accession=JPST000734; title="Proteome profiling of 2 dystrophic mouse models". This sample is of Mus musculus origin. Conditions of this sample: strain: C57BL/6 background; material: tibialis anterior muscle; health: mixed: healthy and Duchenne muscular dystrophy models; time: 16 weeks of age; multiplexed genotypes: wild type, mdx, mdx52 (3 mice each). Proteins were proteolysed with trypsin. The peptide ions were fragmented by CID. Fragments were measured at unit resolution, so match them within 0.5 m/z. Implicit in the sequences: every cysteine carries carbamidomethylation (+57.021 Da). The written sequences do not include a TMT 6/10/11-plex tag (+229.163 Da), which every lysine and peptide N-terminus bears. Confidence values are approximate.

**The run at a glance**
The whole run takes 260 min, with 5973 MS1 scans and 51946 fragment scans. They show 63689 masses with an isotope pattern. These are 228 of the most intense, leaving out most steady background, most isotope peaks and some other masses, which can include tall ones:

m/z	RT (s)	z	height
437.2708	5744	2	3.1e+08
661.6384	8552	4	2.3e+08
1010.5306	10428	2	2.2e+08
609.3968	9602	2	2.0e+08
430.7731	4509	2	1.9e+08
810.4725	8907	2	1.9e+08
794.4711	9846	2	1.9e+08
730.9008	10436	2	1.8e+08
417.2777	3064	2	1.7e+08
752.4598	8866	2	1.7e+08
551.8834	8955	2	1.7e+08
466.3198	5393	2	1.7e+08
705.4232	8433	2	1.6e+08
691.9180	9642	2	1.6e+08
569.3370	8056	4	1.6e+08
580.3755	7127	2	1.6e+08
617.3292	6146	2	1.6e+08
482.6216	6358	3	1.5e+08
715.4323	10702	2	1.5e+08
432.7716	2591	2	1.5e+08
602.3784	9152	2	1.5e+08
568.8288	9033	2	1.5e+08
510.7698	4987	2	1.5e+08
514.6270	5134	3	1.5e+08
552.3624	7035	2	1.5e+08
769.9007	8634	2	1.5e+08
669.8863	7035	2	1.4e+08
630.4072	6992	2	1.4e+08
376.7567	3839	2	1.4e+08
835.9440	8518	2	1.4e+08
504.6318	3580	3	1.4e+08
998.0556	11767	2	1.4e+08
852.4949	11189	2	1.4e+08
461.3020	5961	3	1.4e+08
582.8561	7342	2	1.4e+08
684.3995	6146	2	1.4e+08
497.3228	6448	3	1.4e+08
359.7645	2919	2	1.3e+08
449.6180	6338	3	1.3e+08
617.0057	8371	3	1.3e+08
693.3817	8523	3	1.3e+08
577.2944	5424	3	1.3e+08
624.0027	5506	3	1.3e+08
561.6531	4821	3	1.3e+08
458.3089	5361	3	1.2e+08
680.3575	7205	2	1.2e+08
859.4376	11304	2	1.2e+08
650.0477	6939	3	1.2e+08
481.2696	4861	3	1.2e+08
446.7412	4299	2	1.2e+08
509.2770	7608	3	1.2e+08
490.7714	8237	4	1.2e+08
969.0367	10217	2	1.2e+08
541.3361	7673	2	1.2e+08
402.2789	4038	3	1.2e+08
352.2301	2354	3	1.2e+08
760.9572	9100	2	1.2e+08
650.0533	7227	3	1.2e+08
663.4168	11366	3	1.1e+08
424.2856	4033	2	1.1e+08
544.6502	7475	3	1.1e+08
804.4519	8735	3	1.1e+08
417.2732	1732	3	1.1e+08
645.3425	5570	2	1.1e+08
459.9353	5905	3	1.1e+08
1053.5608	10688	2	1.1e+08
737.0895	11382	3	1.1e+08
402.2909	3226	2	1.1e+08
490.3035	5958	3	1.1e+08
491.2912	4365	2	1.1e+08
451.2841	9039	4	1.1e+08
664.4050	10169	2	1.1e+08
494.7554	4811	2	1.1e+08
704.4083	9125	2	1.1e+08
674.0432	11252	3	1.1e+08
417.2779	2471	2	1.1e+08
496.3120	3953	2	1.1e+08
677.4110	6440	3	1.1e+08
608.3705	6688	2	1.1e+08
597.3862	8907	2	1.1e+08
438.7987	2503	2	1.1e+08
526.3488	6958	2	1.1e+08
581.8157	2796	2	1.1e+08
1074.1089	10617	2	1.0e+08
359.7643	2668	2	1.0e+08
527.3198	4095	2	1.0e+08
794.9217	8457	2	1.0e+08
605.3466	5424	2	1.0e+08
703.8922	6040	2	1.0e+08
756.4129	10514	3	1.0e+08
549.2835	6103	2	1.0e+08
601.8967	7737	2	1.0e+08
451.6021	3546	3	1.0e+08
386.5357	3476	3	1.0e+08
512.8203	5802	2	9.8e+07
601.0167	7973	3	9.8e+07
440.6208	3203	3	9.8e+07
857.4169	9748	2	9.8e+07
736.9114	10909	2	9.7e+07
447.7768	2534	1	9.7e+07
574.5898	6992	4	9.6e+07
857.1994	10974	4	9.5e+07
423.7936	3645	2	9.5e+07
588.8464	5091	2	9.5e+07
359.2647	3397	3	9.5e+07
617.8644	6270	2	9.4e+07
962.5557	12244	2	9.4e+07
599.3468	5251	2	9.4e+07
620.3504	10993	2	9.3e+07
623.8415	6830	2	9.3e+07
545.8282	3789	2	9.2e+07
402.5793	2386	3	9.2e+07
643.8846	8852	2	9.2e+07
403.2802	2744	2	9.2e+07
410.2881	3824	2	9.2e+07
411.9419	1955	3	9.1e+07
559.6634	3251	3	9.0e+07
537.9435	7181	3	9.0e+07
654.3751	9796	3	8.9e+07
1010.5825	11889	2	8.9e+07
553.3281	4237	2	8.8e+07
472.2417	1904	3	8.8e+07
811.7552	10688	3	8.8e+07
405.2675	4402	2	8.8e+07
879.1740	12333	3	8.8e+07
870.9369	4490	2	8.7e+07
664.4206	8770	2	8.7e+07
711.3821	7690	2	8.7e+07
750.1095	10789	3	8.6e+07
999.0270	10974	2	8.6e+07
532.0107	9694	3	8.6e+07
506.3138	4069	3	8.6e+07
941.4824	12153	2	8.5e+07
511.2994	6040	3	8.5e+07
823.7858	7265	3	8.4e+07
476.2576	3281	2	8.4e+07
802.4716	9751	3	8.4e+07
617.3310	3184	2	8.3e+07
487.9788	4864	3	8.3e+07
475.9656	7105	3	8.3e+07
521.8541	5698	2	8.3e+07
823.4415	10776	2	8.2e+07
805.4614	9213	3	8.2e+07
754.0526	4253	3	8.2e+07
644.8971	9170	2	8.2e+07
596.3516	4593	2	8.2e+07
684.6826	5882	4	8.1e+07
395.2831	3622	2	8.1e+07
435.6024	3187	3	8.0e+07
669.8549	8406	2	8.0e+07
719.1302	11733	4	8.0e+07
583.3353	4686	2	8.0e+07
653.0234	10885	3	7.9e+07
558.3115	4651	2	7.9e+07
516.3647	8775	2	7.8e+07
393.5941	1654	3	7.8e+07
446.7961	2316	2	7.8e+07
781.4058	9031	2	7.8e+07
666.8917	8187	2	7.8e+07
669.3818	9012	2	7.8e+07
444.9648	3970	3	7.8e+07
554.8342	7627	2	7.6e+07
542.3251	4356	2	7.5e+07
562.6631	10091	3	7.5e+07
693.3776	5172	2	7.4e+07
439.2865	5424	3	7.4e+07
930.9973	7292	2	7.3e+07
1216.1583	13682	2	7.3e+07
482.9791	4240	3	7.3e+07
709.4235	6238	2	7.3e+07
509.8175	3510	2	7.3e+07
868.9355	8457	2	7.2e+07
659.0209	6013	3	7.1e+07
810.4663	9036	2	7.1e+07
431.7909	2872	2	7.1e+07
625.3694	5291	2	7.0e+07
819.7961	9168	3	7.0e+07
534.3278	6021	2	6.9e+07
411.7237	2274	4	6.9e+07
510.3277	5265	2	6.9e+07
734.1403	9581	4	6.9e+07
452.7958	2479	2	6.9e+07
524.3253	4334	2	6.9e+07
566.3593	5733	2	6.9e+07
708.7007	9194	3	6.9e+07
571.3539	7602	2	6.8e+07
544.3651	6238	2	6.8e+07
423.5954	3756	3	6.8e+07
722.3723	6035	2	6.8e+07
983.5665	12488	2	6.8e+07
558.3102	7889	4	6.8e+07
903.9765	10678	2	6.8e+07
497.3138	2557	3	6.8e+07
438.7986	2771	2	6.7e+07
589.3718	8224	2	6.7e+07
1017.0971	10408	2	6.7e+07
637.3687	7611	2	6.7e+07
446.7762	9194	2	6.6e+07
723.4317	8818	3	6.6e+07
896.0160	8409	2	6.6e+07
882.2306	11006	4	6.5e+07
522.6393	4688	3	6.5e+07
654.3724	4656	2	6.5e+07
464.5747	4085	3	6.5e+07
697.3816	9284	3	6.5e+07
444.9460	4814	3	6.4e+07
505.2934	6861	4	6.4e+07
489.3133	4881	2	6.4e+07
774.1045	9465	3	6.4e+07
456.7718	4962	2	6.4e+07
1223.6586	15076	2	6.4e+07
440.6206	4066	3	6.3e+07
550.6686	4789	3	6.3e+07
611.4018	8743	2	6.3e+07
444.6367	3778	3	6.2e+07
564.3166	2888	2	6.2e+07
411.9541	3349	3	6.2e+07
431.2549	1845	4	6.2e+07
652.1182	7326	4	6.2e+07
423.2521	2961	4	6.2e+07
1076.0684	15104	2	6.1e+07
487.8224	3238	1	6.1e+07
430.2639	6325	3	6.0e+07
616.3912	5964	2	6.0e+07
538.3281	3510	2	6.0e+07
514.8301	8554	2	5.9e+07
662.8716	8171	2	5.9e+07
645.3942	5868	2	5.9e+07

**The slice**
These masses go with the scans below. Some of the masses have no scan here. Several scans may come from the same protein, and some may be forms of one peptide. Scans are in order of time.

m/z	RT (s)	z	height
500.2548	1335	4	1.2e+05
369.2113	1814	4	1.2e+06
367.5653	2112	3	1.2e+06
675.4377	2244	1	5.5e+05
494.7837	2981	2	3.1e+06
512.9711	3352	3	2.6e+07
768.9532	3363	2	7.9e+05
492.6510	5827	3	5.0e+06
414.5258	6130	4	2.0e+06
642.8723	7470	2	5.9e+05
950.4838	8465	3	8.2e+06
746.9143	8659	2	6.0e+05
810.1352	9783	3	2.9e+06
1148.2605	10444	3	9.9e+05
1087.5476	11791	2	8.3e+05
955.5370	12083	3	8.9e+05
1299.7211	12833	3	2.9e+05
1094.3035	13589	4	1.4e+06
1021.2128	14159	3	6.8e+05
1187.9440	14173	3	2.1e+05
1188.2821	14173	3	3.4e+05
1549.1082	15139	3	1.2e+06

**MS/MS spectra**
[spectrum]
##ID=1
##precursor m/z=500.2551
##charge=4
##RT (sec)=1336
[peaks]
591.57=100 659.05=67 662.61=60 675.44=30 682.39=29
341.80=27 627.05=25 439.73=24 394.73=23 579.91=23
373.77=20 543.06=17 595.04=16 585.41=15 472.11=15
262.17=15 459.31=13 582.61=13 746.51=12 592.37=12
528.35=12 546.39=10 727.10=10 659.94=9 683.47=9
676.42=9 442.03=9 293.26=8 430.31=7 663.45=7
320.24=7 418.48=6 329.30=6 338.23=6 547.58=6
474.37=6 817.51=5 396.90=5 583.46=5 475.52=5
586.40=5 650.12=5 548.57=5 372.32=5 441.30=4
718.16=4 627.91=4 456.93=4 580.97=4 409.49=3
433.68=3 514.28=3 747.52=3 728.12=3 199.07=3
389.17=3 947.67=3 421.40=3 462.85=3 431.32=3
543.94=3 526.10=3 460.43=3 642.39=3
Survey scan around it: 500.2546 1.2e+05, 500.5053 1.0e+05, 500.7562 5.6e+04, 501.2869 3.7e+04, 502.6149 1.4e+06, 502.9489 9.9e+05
Peptide: AASSEAAPHHQPPPESR, secure
Ions assigned: 262.17 is y2 | 293.26 is y5²⁺ | 341.80 is y6²⁺ | 372.32 is b2 | 373.77 is b6²⁺ | 394.73 is y10³⁺ | 439.73 is b11³⁺ | 441.30 is b3-H2O | 442.03 is y12³⁺ | 459.31 is b3 | 460.43 is b3+i | 472.11 is b12³⁺ | 474.37 is y8²⁺ | 528.35 is b4-H2O | 543.06 is y9²⁺ or y15³⁺ | 546.39 is b4 | 579.91 is b15³⁺ | 585.41 is y5 | 586.40 is y5+i | 591.57 is y10²⁺ | 595.04 is b10²⁺ | 627.05 is y11²⁺ | 659.05 is b11²⁺ | 662.61 is y12²⁺ | 675.44 is b5 | 676.42 is b5+i | 682.39 is y6 | 683.47 is y6+i | 727.10 is y13²⁺ | 746.51 is b6 | 747.52 is b6+i | 817.51 is b7 | 947.67 is y8

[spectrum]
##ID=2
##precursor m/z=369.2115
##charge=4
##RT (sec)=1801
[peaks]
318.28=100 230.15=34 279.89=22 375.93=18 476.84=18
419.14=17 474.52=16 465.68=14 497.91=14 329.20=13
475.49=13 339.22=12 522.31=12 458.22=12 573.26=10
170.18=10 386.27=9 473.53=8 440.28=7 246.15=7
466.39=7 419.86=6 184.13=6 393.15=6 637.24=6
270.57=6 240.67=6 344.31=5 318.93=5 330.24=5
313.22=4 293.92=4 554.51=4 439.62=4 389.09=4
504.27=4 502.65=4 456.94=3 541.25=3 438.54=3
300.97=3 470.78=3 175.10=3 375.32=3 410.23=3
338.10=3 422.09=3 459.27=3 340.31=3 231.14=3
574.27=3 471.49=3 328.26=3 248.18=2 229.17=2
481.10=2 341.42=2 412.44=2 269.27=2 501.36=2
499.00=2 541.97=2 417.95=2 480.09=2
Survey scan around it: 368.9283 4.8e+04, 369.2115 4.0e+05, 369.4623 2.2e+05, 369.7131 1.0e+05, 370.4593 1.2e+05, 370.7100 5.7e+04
Peptide: HLKDEM(+15.99)AR, secure
Ions assigned: 175.10 is y1 | 246.15 is y2 | 318.28 is b4³⁺ | 339.22 is a1 | 393.15 is y3 | 419.14 is b3²⁺ | 476.84 is b4²⁺ | 497.91 is y6²⁺ | 522.31 is y4 | 637.24 is y5

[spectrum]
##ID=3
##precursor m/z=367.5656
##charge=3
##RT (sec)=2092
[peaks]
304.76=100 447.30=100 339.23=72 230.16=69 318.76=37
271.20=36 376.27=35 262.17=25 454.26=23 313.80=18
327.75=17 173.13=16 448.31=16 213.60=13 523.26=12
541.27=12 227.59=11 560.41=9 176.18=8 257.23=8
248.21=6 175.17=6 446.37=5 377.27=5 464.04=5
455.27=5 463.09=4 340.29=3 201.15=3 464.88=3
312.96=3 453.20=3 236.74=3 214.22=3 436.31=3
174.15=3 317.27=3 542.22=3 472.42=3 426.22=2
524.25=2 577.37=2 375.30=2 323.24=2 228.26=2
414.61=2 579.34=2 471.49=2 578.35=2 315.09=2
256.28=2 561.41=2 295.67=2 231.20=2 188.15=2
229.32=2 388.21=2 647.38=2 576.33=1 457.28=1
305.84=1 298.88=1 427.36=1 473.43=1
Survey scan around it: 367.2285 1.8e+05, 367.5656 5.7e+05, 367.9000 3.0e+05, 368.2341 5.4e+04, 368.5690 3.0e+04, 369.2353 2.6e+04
Peptide: RRLPSSR, outside chance; else SRSPIRR, outside chance
The fragments do not clearly separate these candidates.
Ions assigned for the leading candidate: 262.17 is y2 | 446.37 is y4 | 464.04 is b6²⁺

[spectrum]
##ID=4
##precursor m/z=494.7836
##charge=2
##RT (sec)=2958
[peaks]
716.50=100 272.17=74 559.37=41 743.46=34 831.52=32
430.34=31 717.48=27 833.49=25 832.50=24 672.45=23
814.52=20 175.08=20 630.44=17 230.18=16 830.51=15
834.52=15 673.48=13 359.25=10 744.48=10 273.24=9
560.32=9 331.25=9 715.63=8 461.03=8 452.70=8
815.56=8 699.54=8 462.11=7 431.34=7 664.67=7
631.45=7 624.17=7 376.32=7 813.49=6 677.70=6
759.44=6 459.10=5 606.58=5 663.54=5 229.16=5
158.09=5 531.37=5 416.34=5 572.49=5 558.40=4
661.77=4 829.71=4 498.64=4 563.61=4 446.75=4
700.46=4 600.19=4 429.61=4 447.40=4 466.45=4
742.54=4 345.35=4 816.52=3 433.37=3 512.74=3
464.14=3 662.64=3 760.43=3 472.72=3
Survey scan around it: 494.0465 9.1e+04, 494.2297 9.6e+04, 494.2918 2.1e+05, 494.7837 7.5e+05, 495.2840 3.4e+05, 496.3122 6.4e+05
Peptide: EAELAAR, favoured
Ions assigned: 175.08 is y1 | 229.16 is y2-NH3 | 331.25 is a1 | 359.25 is b1 | 430.34 is y4 or b2 | 531.37 is a3 | 559.37 is y5 or b3 | 630.44 is y6 | 631.45 is y6+i | 672.45 is b4 | 673.48 is b4+i | 743.46 is b5 | 744.48 is b5+i | 814.52 is b6 | 815.56 is b6+i

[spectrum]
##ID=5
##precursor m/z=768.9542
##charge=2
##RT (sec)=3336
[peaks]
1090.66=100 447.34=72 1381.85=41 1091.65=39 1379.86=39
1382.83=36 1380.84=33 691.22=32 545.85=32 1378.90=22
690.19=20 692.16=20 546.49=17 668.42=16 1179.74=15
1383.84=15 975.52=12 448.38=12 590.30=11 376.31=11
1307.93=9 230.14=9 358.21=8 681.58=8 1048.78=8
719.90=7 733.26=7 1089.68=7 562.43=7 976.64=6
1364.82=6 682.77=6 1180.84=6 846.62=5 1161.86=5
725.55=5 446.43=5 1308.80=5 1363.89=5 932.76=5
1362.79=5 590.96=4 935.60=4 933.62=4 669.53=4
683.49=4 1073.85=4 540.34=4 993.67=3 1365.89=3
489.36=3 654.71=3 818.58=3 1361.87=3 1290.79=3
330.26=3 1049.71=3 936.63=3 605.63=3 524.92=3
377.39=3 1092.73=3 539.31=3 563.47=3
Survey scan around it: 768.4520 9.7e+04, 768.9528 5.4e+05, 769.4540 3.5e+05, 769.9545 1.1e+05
Peptide: QMKEDAK, secure
Ions assigned: 330.26 is a1 | 358.21 is b1 | 376.31 is y1 | 377.39 is y1+i | 447.34 is y2 | 448.38 is y2+i | 489.36 is b2 | 524.92 is y5²⁺ | 545.85 is b5²⁺ | 562.43 is y3 | 563.47 is y3+i | 590.30 is y6²⁺ | 691.22 is y4 | 818.58 is a3 | 846.62 is b3 | 975.52 is b4 | 976.64 is b4+i | 1048.78 is y5 | 1049.71 is y5+i | 1090.66 is b5 | 1091.65 is b5+i | 1179.74 is y6 | 1180.84 is y6+i

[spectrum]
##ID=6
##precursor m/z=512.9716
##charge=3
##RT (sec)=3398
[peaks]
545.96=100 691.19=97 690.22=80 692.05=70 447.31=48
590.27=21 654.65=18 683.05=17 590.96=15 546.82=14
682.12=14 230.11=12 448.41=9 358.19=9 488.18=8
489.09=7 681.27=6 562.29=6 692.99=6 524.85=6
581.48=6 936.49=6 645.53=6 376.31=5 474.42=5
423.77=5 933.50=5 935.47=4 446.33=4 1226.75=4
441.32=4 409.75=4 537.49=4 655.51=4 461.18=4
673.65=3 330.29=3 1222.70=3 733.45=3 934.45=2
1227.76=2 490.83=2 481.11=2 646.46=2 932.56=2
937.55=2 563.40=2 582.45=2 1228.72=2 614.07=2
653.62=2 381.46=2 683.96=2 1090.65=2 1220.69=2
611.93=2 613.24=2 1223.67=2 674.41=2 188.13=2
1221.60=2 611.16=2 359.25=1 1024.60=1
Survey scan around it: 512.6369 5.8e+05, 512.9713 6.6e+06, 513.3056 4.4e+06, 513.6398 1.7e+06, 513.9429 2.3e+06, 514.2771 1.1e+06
Same neutral mass as scan 5, at another charge. Recurring here: scan 5's b5, b5²⁺, y1, y2, y3, y4, y5²⁺ and y6²⁺.
Peptide: QMKEDAK, secure
Ions assigned: 330.29 is a1 | 358.19 is b1 | 359.25 is b1+i | 376.31 is y1 | 423.77 is b3²⁺ | 447.31 is y2 | 448.41 is y2+i | 461.18 is a2 | 488.18 is b4²⁺ | 524.85 is y5²⁺ | 545.96 is b5²⁺ | 562.29 is y3 | 563.40 is y3+i | 590.27 is y6²⁺ | 691.19 is y4 | 1090.65 is b5

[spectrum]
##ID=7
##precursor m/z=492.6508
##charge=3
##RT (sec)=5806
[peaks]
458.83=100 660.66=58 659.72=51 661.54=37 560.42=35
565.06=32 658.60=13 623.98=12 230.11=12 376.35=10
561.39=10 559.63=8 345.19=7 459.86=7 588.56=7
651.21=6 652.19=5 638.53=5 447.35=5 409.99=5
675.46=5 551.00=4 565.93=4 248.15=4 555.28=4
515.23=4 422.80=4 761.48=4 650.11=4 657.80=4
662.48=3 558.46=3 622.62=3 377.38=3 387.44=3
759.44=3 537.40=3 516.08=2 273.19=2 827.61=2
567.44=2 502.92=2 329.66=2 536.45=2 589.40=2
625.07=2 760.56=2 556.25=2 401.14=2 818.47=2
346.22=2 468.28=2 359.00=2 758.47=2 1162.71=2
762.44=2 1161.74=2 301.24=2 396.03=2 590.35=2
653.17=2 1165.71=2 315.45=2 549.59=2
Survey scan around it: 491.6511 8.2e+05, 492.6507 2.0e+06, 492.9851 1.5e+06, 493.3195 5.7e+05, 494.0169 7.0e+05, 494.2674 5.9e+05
Peptide: EAEKLAK, favoured; else EKLAEAK, outside chance
Ions assigned for the leading candidate: 376.35 is y1 | 377.38 is y1+i | 447.35 is y2 | 458.83 is b4²⁺ | 560.42 is y3 | 561.39 is y3+i

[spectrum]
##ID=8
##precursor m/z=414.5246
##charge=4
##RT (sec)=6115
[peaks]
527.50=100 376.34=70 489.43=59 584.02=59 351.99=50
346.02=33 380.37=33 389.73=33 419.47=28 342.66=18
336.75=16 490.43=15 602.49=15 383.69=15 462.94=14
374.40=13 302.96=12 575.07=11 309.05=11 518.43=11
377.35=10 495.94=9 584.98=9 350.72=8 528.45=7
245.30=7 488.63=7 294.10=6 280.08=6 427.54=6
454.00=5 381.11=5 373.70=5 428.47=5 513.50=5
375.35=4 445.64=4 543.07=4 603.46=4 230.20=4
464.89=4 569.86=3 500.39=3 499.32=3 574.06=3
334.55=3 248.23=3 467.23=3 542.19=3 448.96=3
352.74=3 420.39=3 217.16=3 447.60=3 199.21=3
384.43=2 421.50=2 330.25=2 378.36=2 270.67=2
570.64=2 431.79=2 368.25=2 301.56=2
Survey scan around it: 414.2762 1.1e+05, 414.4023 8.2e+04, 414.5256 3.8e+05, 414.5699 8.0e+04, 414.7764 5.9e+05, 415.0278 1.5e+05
Peptide: IPCRVVVLLK, probable
Ions assigned: 376.34 is y1 | 377.35 is y1+i | 419.47 is b5-H2O²⁺ | 489.43 is y2 | 490.43 is y2+i | 518.43 is b7-H2O²⁺ | 527.50 is b7²⁺ | 575.07 is b8-H2O²⁺ | 584.02 is b8²⁺ | 602.49 is y3 | 603.46 is y3+i

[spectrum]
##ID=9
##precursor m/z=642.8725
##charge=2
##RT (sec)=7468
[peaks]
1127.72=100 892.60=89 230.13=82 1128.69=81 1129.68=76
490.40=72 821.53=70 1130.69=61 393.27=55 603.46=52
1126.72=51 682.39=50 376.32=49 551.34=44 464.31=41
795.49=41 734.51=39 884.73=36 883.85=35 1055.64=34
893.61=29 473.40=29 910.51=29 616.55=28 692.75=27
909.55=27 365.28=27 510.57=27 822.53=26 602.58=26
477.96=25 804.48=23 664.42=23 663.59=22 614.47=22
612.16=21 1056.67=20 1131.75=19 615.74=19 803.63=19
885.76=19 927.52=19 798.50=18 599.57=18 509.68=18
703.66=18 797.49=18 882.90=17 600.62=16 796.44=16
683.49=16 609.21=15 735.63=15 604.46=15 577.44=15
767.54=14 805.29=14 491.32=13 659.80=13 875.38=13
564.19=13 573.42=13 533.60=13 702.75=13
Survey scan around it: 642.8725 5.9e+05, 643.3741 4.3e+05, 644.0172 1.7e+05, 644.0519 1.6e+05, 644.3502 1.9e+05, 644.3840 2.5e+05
Peptide: YASMINK, secure
Ions assigned: 365.28 is a1 | 376.32 is y1 | 393.27 is b1 | 464.31 is b2 | 490.40 is y2 | 491.32 is y2+i | 551.34 is b3 | 603.46 is y3 | 604.46 is y3+i | 664.42 is b4-H2O | 682.39 is b4 | 683.49 is b4+i | 734.51 is y4 | 735.63 is y4+i | 795.49 is b5 | 796.44 is b5+i | 804.48 is y5-NH3 | 805.29 is y5-NH3+i | 821.53 is y5 | 822.53 is y5+i | 892.60 is y6 | 893.61 is y6+i | 909.55 is b6

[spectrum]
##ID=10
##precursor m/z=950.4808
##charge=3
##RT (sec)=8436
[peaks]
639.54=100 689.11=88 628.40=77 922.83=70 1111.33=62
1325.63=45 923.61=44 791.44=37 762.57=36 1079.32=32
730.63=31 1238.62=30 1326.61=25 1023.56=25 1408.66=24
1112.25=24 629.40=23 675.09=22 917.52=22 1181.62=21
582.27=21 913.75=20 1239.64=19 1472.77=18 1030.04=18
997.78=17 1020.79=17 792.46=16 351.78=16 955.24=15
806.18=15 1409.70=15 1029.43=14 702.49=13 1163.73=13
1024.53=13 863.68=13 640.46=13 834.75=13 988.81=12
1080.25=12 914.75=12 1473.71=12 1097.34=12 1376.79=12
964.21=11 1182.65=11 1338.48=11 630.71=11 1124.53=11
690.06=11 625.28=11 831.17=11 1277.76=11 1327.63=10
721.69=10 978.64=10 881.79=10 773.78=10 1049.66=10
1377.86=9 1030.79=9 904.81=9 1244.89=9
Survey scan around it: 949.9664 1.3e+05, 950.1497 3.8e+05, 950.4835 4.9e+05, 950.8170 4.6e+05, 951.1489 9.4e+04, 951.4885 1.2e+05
Peptide: KDLYANN(+0.98)VM(+15.99)SGGTTMYPGIADR, outside chance; else KDLYANNVM(+15.99)SGGTTMYPGIADR isolated at M+1, outside chance
Either deamidation, or the instrument picked a heavier isotope.
Ions assigned for the leading candidate: 351.78 is b2²⁺ | 628.40 is y6 | 629.40 is y6+i | 702.49 is b2 | 791.44 is y7 | 792.46 is y7+i | 863.68 is b12²⁺ | 978.64 is b4 | 1023.56 is y9 | 1024.53 is y9+i | 1030.04 is b15²⁺ | 1049.66 is b5 | 1111.33 is b16²⁺ | 1124.53 is y10 | 1163.73 is b6 | 1181.62 is y11 | 1182.65 is y11+i | 1238.62 is y12 | 1239.64 is y12+i | 1325.63 is y13 | 1326.61 is y13+i | 1338.48 is b21²⁺ | 1472.77 is y14 | 1473.71 is y14+i

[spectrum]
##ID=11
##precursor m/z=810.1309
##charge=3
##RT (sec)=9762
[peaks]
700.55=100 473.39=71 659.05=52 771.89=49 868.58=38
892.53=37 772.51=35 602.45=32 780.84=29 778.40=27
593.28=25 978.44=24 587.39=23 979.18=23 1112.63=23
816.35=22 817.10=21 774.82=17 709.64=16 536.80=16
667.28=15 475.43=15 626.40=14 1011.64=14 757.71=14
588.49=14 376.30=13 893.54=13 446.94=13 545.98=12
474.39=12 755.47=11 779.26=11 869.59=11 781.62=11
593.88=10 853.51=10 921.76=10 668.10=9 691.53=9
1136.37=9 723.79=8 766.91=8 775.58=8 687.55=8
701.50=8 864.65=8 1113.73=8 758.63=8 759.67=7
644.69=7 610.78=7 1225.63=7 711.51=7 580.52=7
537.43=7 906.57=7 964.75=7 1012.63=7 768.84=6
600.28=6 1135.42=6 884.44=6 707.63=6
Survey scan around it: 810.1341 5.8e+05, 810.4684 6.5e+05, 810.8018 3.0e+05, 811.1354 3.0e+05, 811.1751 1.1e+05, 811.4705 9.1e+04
Peptide: VAPEEHPTLLTE(+14.02)APLNPK, probable
Ions assigned: 376.30 is y1 | 446.94 is b6²⁺ | 473.39 is y2 | 474.39 is y2+i | 545.98 is b8²⁺ | 587.39 is y3 | 602.45 is b9²⁺ | 626.40 is b4 | 659.05 is b10²⁺ | 700.55 is y4 | 701.50 is y4+i | 709.64 is b11²⁺ | 711.51 is y11-H2O²⁺ | 755.47 is b5 | 771.89 is b12-H2O²⁺ | 780.84 is b12²⁺ | 816.35 is b13²⁺ | 868.58 is y6 | 869.59 is y6+i | 892.53 is b6 | 893.54 is b6+i | 921.76 is b15²⁺ | 978.44 is b16²⁺ | 1011.64 is y7 | 1012.63 is y7+i | 1112.63 is y8 | 1113.73 is y8+i | 1225.63 is y9

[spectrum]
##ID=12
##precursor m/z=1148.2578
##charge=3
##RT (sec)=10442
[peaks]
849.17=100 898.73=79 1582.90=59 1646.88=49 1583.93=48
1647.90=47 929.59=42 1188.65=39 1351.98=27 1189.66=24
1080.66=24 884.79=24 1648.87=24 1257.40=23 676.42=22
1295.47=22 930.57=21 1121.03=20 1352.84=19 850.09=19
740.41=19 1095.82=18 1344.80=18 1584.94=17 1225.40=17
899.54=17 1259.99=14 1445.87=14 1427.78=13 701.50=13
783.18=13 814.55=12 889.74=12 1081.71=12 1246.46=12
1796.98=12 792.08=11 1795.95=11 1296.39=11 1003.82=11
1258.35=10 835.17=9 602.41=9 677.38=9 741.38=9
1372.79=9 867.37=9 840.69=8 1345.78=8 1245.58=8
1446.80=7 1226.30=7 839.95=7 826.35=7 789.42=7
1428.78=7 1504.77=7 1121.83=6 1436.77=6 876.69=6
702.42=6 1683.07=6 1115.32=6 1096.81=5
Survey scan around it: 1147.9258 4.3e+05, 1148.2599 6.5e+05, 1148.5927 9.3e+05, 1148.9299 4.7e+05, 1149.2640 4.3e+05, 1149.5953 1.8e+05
Peptide: TTGIVLDSGDGVTHN(+0.98)VPIYEGYALPHAIM(+15.99)R, uncertain; else TTGIVLDSGDGVTHNVPIYEGYALPHAIM(+15.99)R isolated at M+1, outside chance; else TTGIVLDSGDGVTHN(+0.98)VPIYEGYALP(+15.99)HAIMR, outside chance
Ions assigned for the leading candidate: 602.41 is b4 | 701.50 is b5 | 702.42 is b5+i | 740.41 is y6 | 741.38 is y6+i | 792.08 is b14²⁺ | 814.55 is b6 | 840.69 is b15-H2O²⁺ | 849.17 is b15²⁺ | 898.73 is b16²⁺ | 929.59 is b7 | 930.57 is b7+i | 1003.82 is b27³⁺ or b18²⁺ | 1188.65 is b10 | 1189.66 is b10+i | 1245.58 is b11 | 1344.80 is b12 | 1345.78 is b12+i | 1427.78 is b13-H2O | 1428.78 is b13-H2O+i | 1436.77 is y12 | 1445.87 is b13 | 1446.80 is b13+i | 1504.77 is b27²⁺ | 1582.90 is b14 | 1583.93 is b14+i | 1646.88 is y14 | 1647.90 is y14+i

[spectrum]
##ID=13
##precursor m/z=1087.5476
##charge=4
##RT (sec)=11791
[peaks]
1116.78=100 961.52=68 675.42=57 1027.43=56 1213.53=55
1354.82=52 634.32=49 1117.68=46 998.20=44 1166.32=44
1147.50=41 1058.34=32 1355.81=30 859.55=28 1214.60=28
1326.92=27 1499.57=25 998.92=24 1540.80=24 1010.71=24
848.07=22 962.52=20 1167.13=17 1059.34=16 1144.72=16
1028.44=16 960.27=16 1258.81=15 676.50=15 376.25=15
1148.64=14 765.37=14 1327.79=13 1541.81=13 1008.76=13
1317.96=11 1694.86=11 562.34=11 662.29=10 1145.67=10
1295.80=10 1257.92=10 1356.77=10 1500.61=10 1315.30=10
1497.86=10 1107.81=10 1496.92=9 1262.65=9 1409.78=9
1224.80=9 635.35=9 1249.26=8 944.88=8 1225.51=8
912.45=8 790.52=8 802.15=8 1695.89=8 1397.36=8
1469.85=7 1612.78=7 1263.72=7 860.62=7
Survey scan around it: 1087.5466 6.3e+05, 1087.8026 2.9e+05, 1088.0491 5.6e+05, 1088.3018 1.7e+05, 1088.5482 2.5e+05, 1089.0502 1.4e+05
Peptide: ATPYNYPVPVRDDGNMPDVPSHPQDPLGPSLDWLK isolated at M+1, outside chance; else ATPYNYPVPVRDDGN(+0.98)MPDVPSHPQDPLGPSLDWLK, outside chance; else ATPYNYPVPVRDDGNMPDVPSHPQ(+0.98)DPLGPSLDWLK, outside chance; else ATPYN(+0.98)YPVPVRDDGNMPDVPSHPQDPLGPSLDWLK, outside chance
Ions assigned for the leading candidate: 376.25 is y1 | 662.29 is b4 | 675.42 is y3 | 676.50 is y3+i | 790.52 is y4 | 802.15 is b12²⁺ | 848.07 is y13²⁺ | 859.55 is b13²⁺ | 944.88 is b15²⁺ | 960.27 is y15²⁺ or b24³⁺ | 998.20 is b25³⁺ | 1008.76 is y16²⁺ | 1010.71 is b16²⁺ | 1058.34 is y17²⁺ | 1116.78 is b18²⁺ | 1144.72 is y8 | 1145.67 is y8+i | 1166.32 is b19²⁺ | 1224.80 is b32³⁺ | 1249.26 is b21-H2O²⁺ | 1257.92 is y9 or b21²⁺ | 1315.30 is y22²⁺ | 1326.92 is b22²⁺ | 1354.82 is y10 | 1355.81 is y10+i | 1496.92 is b25²⁺ | 1694.86 is y13 | 1695.89 is y13+i

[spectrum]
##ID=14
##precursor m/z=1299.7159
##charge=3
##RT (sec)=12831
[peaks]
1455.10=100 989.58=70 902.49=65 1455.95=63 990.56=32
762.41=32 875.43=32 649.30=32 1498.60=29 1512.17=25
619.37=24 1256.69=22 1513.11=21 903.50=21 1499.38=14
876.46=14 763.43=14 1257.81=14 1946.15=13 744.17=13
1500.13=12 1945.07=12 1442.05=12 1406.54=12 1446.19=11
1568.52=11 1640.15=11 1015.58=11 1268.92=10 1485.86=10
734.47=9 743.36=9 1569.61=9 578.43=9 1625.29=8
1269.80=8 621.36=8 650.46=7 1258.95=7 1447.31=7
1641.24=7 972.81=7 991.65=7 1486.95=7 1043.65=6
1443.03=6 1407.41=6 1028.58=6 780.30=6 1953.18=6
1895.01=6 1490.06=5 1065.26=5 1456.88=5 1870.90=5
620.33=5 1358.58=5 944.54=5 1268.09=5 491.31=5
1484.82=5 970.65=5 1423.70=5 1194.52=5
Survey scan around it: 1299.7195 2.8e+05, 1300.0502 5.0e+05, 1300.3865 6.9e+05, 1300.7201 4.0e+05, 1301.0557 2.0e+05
Peptide: NFSAIINPPQACILAIGASEDKLIPADNEK, secure
Ions assigned: 491.31 is b2 | 578.43 is b3 | 619.37 is y3 | 620.33 is y3+i | 621.36 is a4 | 649.30 is b4 | 650.46 is b4+i | 734.47 is y4 or a5 | 743.36 is y9²⁺ | 762.41 is b5 | 763.43 is b5+i | 875.43 is b6 | 876.46 is b6+i | 902.49 is y6 | 903.50 is y6+i | 944.54 is y13²⁺ | 989.58 is b7 | 990.56 is b7+i | 1015.58 is y7 | 1065.26 is y16²⁺ | 1406.54 is y22²⁺ | 1442.05 is b23²⁺ | 1455.10 is y23²⁺ | 1485.86 is y9 | 1486.95 is y9+i | 1498.60 is b24²⁺ | 1512.17 is y24²⁺ | 1568.52 is y25²⁺ | 1625.29 is y26²⁺ | 1640.15 is b27²⁺ | 1945.07 is y14 | 1946.15 is y14+i | 1953.18 is b16

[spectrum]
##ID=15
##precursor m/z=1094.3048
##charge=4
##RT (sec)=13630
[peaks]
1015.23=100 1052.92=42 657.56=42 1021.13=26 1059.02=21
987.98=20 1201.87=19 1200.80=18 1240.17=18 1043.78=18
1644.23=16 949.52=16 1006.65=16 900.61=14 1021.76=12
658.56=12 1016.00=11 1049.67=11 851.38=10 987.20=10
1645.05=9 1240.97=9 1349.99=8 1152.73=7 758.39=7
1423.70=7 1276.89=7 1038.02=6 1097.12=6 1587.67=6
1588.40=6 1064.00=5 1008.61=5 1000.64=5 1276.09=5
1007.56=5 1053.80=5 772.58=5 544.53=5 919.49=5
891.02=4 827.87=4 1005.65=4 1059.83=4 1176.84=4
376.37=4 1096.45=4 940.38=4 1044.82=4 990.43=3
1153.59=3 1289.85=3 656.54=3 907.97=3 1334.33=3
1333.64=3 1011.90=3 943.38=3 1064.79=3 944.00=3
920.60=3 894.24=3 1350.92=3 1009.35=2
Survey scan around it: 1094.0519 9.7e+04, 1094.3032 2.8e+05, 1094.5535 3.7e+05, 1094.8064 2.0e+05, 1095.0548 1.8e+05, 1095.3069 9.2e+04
Peptide: GGQAQATQGYLEDEHAGAHAEEAFFNTILPAFDPALK isolated at M+1, favoured; else GGQAQATQGYLEDEHAGAHAEEAFFN(+0.98)TILPAFDPALK, outside chance
Ions assigned for the leading candidate: 376.37 is y1 | 544.53 is y8²⁺ | 657.56 is y4 | 658.56 is y4+i | 772.58 is y5 | 851.38 is b23³⁺ | 907.97 is b15²⁺ | 919.49 is y6 | 920.60 is y6+i | 949.52 is b25³⁺ | 987.20 is b26³⁺ | 990.43 is y7 | 1015.23 is b27-H2O³⁺ or b27-NH3³⁺ | 1021.13 is b27³⁺ | 1052.92 is b28-H2O³⁺ or b28-NH3³⁺ | 1200.80 is y9 | 1276.09 is b23²⁺ | 1349.99 is b24²⁺ | 1644.23 is b29²⁺

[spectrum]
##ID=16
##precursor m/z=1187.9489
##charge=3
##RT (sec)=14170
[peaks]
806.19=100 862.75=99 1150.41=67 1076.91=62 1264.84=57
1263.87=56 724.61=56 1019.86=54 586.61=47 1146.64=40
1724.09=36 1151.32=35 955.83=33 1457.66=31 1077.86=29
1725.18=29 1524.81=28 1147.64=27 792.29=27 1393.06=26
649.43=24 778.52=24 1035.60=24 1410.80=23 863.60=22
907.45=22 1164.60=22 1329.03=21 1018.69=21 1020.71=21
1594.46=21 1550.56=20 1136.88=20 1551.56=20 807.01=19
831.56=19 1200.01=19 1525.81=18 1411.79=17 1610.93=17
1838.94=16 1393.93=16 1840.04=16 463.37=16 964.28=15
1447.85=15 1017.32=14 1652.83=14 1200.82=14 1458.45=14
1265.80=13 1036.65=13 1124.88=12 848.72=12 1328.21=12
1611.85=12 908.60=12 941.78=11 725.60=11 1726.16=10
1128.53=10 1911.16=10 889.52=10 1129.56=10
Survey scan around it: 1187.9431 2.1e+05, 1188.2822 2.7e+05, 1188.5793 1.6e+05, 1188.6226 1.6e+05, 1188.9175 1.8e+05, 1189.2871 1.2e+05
Peptide: IMKPQDFEYIWQNFVEQEEGESK, secure
Ions assigned: 463.37 is y2 | 586.61 is b6²⁺ | 649.43 is y4 | 724.61 is b8²⁺ | 778.52 is y5 | 806.19 is b9²⁺ | 831.56 is b3 | 862.75 is b10²⁺ | 889.52 is y6-H2O | 907.45 is y6 | 908.60 is y6+i | 955.83 is b11²⁺ | 1019.86 is b12²⁺ | 1035.60 is y7 | 1036.65 is y7+i | 1076.91 is b13²⁺ | 1146.64 is y8-H2O | 1150.41 is b14²⁺ | 1164.60 is y8 | 1200.01 is b15²⁺ | 1263.87 is y9 | 1328.21 is b17²⁺ | 1393.06 is b18²⁺ | 1410.80 is y10 | 1411.79 is y10+i | 1447.85 is b8 | 1457.66 is b19²⁺ | 1524.81 is y11 | 1525.81 is y11+i | 1550.56 is b21²⁺ | 1610.93 is b9 | 1611.85 is b9+i | 1652.83 is y12 | 1724.09 is b10 | 1725.18 is b10+i | 1838.94 is y13 | 1840.04 is y13+i

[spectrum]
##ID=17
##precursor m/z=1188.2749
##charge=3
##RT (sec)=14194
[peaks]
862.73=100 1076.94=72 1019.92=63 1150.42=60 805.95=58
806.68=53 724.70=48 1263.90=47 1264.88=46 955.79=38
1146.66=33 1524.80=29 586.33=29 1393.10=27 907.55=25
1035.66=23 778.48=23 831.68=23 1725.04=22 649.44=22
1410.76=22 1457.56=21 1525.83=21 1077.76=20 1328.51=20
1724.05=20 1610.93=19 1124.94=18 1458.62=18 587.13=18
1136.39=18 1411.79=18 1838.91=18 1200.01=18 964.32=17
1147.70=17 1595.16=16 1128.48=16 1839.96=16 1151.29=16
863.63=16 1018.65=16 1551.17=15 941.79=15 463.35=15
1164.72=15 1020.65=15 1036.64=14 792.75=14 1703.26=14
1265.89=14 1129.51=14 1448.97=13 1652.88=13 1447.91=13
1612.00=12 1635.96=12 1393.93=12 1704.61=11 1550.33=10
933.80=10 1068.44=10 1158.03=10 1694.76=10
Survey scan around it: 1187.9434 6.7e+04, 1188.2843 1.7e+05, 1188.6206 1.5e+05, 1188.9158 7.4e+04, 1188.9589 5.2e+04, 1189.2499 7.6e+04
Peptide: IMKPQ(+0.98)DFEYIWQNFVEQEEGESK, outside chance; else IMKPQDFEYIWQ(+0.98)NFVEQEEGESK, outside chance; else IMKPQDFEYIWQN(+0.98)FVEQEEGESK, outside chance; else IMKPQDFEYIWQNFVEQEEGESK isolated at M+1, outside chance
Ions assigned for the leading candidate: 463.35 is y2 | 649.44 is y4 | 778.48 is y5 | 806.68 is b9²⁺ | 831.68 is b3 | 907.55 is y6 | 955.79 is b11²⁺ | 1018.65 is y7-NH3 | 1019.92 is b12²⁺ | 1035.66 is y7 | 1036.64 is y7+i | 1076.94 is b13²⁺ | 1146.66 is y8-H2O | 1147.70 is y8-H2O+i | 1150.42 is b14²⁺ | 1164.72 is y8 | 1263.90 is y9 | 1410.76 is y10 | 1411.79 is y10+i | 1448.97 is b8 or b19-H2O²⁺ | 1524.80 is y11 | 1525.83 is y11+i | 1551.17 is b21²⁺ | 1610.93 is y22²⁺ | 1652.88 is y12 | 1838.91 is y13 | 1839.96 is y13+i

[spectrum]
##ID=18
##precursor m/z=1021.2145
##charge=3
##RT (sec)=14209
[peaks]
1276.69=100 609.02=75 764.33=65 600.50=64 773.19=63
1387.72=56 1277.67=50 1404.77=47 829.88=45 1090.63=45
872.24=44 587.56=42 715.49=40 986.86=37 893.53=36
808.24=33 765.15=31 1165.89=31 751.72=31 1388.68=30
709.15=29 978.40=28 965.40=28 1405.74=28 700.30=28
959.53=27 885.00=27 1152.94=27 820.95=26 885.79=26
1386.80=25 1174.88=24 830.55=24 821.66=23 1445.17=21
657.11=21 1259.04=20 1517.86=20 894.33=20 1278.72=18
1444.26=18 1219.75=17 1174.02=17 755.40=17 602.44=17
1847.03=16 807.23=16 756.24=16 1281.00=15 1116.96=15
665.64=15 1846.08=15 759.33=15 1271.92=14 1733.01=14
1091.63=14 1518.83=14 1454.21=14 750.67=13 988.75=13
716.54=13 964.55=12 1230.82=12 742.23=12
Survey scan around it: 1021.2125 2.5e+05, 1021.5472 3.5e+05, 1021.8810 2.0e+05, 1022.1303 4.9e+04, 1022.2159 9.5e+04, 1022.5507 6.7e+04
Peptide: GAAEGTGAELSMCYQKALLSHRPR, outside chance
Ions assigned: 755.40 is b7-H2O | 773.19 is b7 | 988.75 is y14²⁺ | 1174.02 is y18²⁺ | 1386.80 is b22-H2O²⁺ | 1444.26 is b23²⁺

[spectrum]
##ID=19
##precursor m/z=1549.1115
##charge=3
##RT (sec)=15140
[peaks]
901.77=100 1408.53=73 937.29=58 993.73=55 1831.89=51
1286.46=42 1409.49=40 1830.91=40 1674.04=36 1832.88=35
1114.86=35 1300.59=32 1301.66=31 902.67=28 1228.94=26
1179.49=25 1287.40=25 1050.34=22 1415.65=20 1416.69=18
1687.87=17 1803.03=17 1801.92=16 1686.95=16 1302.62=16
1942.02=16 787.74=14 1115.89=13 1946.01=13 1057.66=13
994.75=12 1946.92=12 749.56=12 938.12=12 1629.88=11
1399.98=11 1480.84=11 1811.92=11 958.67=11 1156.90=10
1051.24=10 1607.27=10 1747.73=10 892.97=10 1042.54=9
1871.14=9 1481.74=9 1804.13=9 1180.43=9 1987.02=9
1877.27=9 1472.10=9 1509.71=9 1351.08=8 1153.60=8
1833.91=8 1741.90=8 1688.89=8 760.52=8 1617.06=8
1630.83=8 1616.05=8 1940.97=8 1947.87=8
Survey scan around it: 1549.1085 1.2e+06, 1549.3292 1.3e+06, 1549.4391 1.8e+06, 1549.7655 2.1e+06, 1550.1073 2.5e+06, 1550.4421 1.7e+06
Peptide: MLGQTPTKEELDAIIEEVDEDGSGTIDFEEFLVMMVR, secure
Ions assigned: 760.52 is b5 | 901.77 is b12²⁺ | 937.29 is b13²⁺ | 993.73 is b14²⁺ | 1050.34 is b15²⁺ | 1114.86 is b16²⁺ | 1153.60 is y9 | 1228.94 is b18²⁺ | 1286.46 is b19²⁺ | 1300.59 is y10 | 1301.66 is y10+i | 1351.08 is b20²⁺ | 1408.53 is b21²⁺ | 1415.65 is y11 | 1416.69 is y11+i | 1607.27 is b26-NH3²⁺ or b26-H2O²⁺ | 1616.05 is b26²⁺ | 1629.88 is y13 | 1630.83 is y13+i | 1686.95 is b11 | 1687.87 is b11+i | 1801.92 is b12 | 1803.03 is b12+i | 1830.91 is y16 | 1831.89 is y16+i | 1946.01 is y17 | 1946.92 is y17+i

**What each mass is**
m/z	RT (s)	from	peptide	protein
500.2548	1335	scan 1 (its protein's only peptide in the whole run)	AASSEAAPHHQPPPESR	Speg (rests on one peptide)
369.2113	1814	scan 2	HLKDEM(+15.99)AR	Des
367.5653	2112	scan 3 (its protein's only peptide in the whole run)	RRLPSSR (only a guess)	Dapk3, if the peptide is right (rests on one peptide)
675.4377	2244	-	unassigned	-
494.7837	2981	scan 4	EAELAAR (uncertain)	-
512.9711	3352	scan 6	QMKEDAK	Tnnc2
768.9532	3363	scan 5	QMKEDAK	Tnnc2
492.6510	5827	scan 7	EAEKLAK (uncertain)	Msn (or a close relative), if the peptide is right
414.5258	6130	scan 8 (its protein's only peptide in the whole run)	IPCRVVVLLK	Tti2 (rests on one peptide)
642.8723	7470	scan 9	YASMINK	Ndufa3
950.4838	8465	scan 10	KDLYANN(+0.98)VM(+15.99)SGGTTMYPGIADR (only a guess)	Acta1, if the peptide is right
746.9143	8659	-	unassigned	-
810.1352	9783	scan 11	VAPEEHPTLLTE(+14.02)APLNPK	Acta1 (or a close relative)
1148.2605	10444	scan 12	TTGIVLDSGDGVTHN(+0.98)VPIYEGYALPHAIM(+15.99)R (modification uncertain)	Acta1 (or a close relative)
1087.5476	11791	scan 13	ATPYNYPVPVRDDGNMPDVPSHPQDPLGPSLDWLK isolated at M+1 (only a guess)	Ndufa3, if the peptide is right
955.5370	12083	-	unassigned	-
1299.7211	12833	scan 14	NFSAIINPPQACILAIGASEDKLIPADNEK	Dlat
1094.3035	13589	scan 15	GGQAQATQGYLEDEHAGAHAEEAFFNTILPAFDPALK isolated at M+1 (uncertain)	Apobec2, if the peptide is right
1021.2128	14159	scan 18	GAAEGTGAELSMCYQKALLSHRPR (only a guess)	-
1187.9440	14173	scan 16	IMKPQDFEYIWQNFVEQEEGESK	Apobec2
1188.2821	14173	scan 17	IMKPQ(+0.98)DFEYIWQNFVEQEEGESK (modification uncertain)	Apobec2
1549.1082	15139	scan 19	MLGQTPTKEELDAIIEEVDEDGSGTIDFEEFLVMMVR	Tnnc2

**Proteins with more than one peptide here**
- Scans 5, 6 and 19: 2 peptides of Troponin C, skeletal muscle (Tnnc2, P20801). These scans cover residues 46-89 of its 160 residues.
- Scans 11 and 12: 2 peptides of Actin, alpha skeletal muscle (Acta1, P68134). These scans cover residues 98-115 and 150-179 of its 377 residues. Each could also come from a close relative. Scan 10 may belong here too.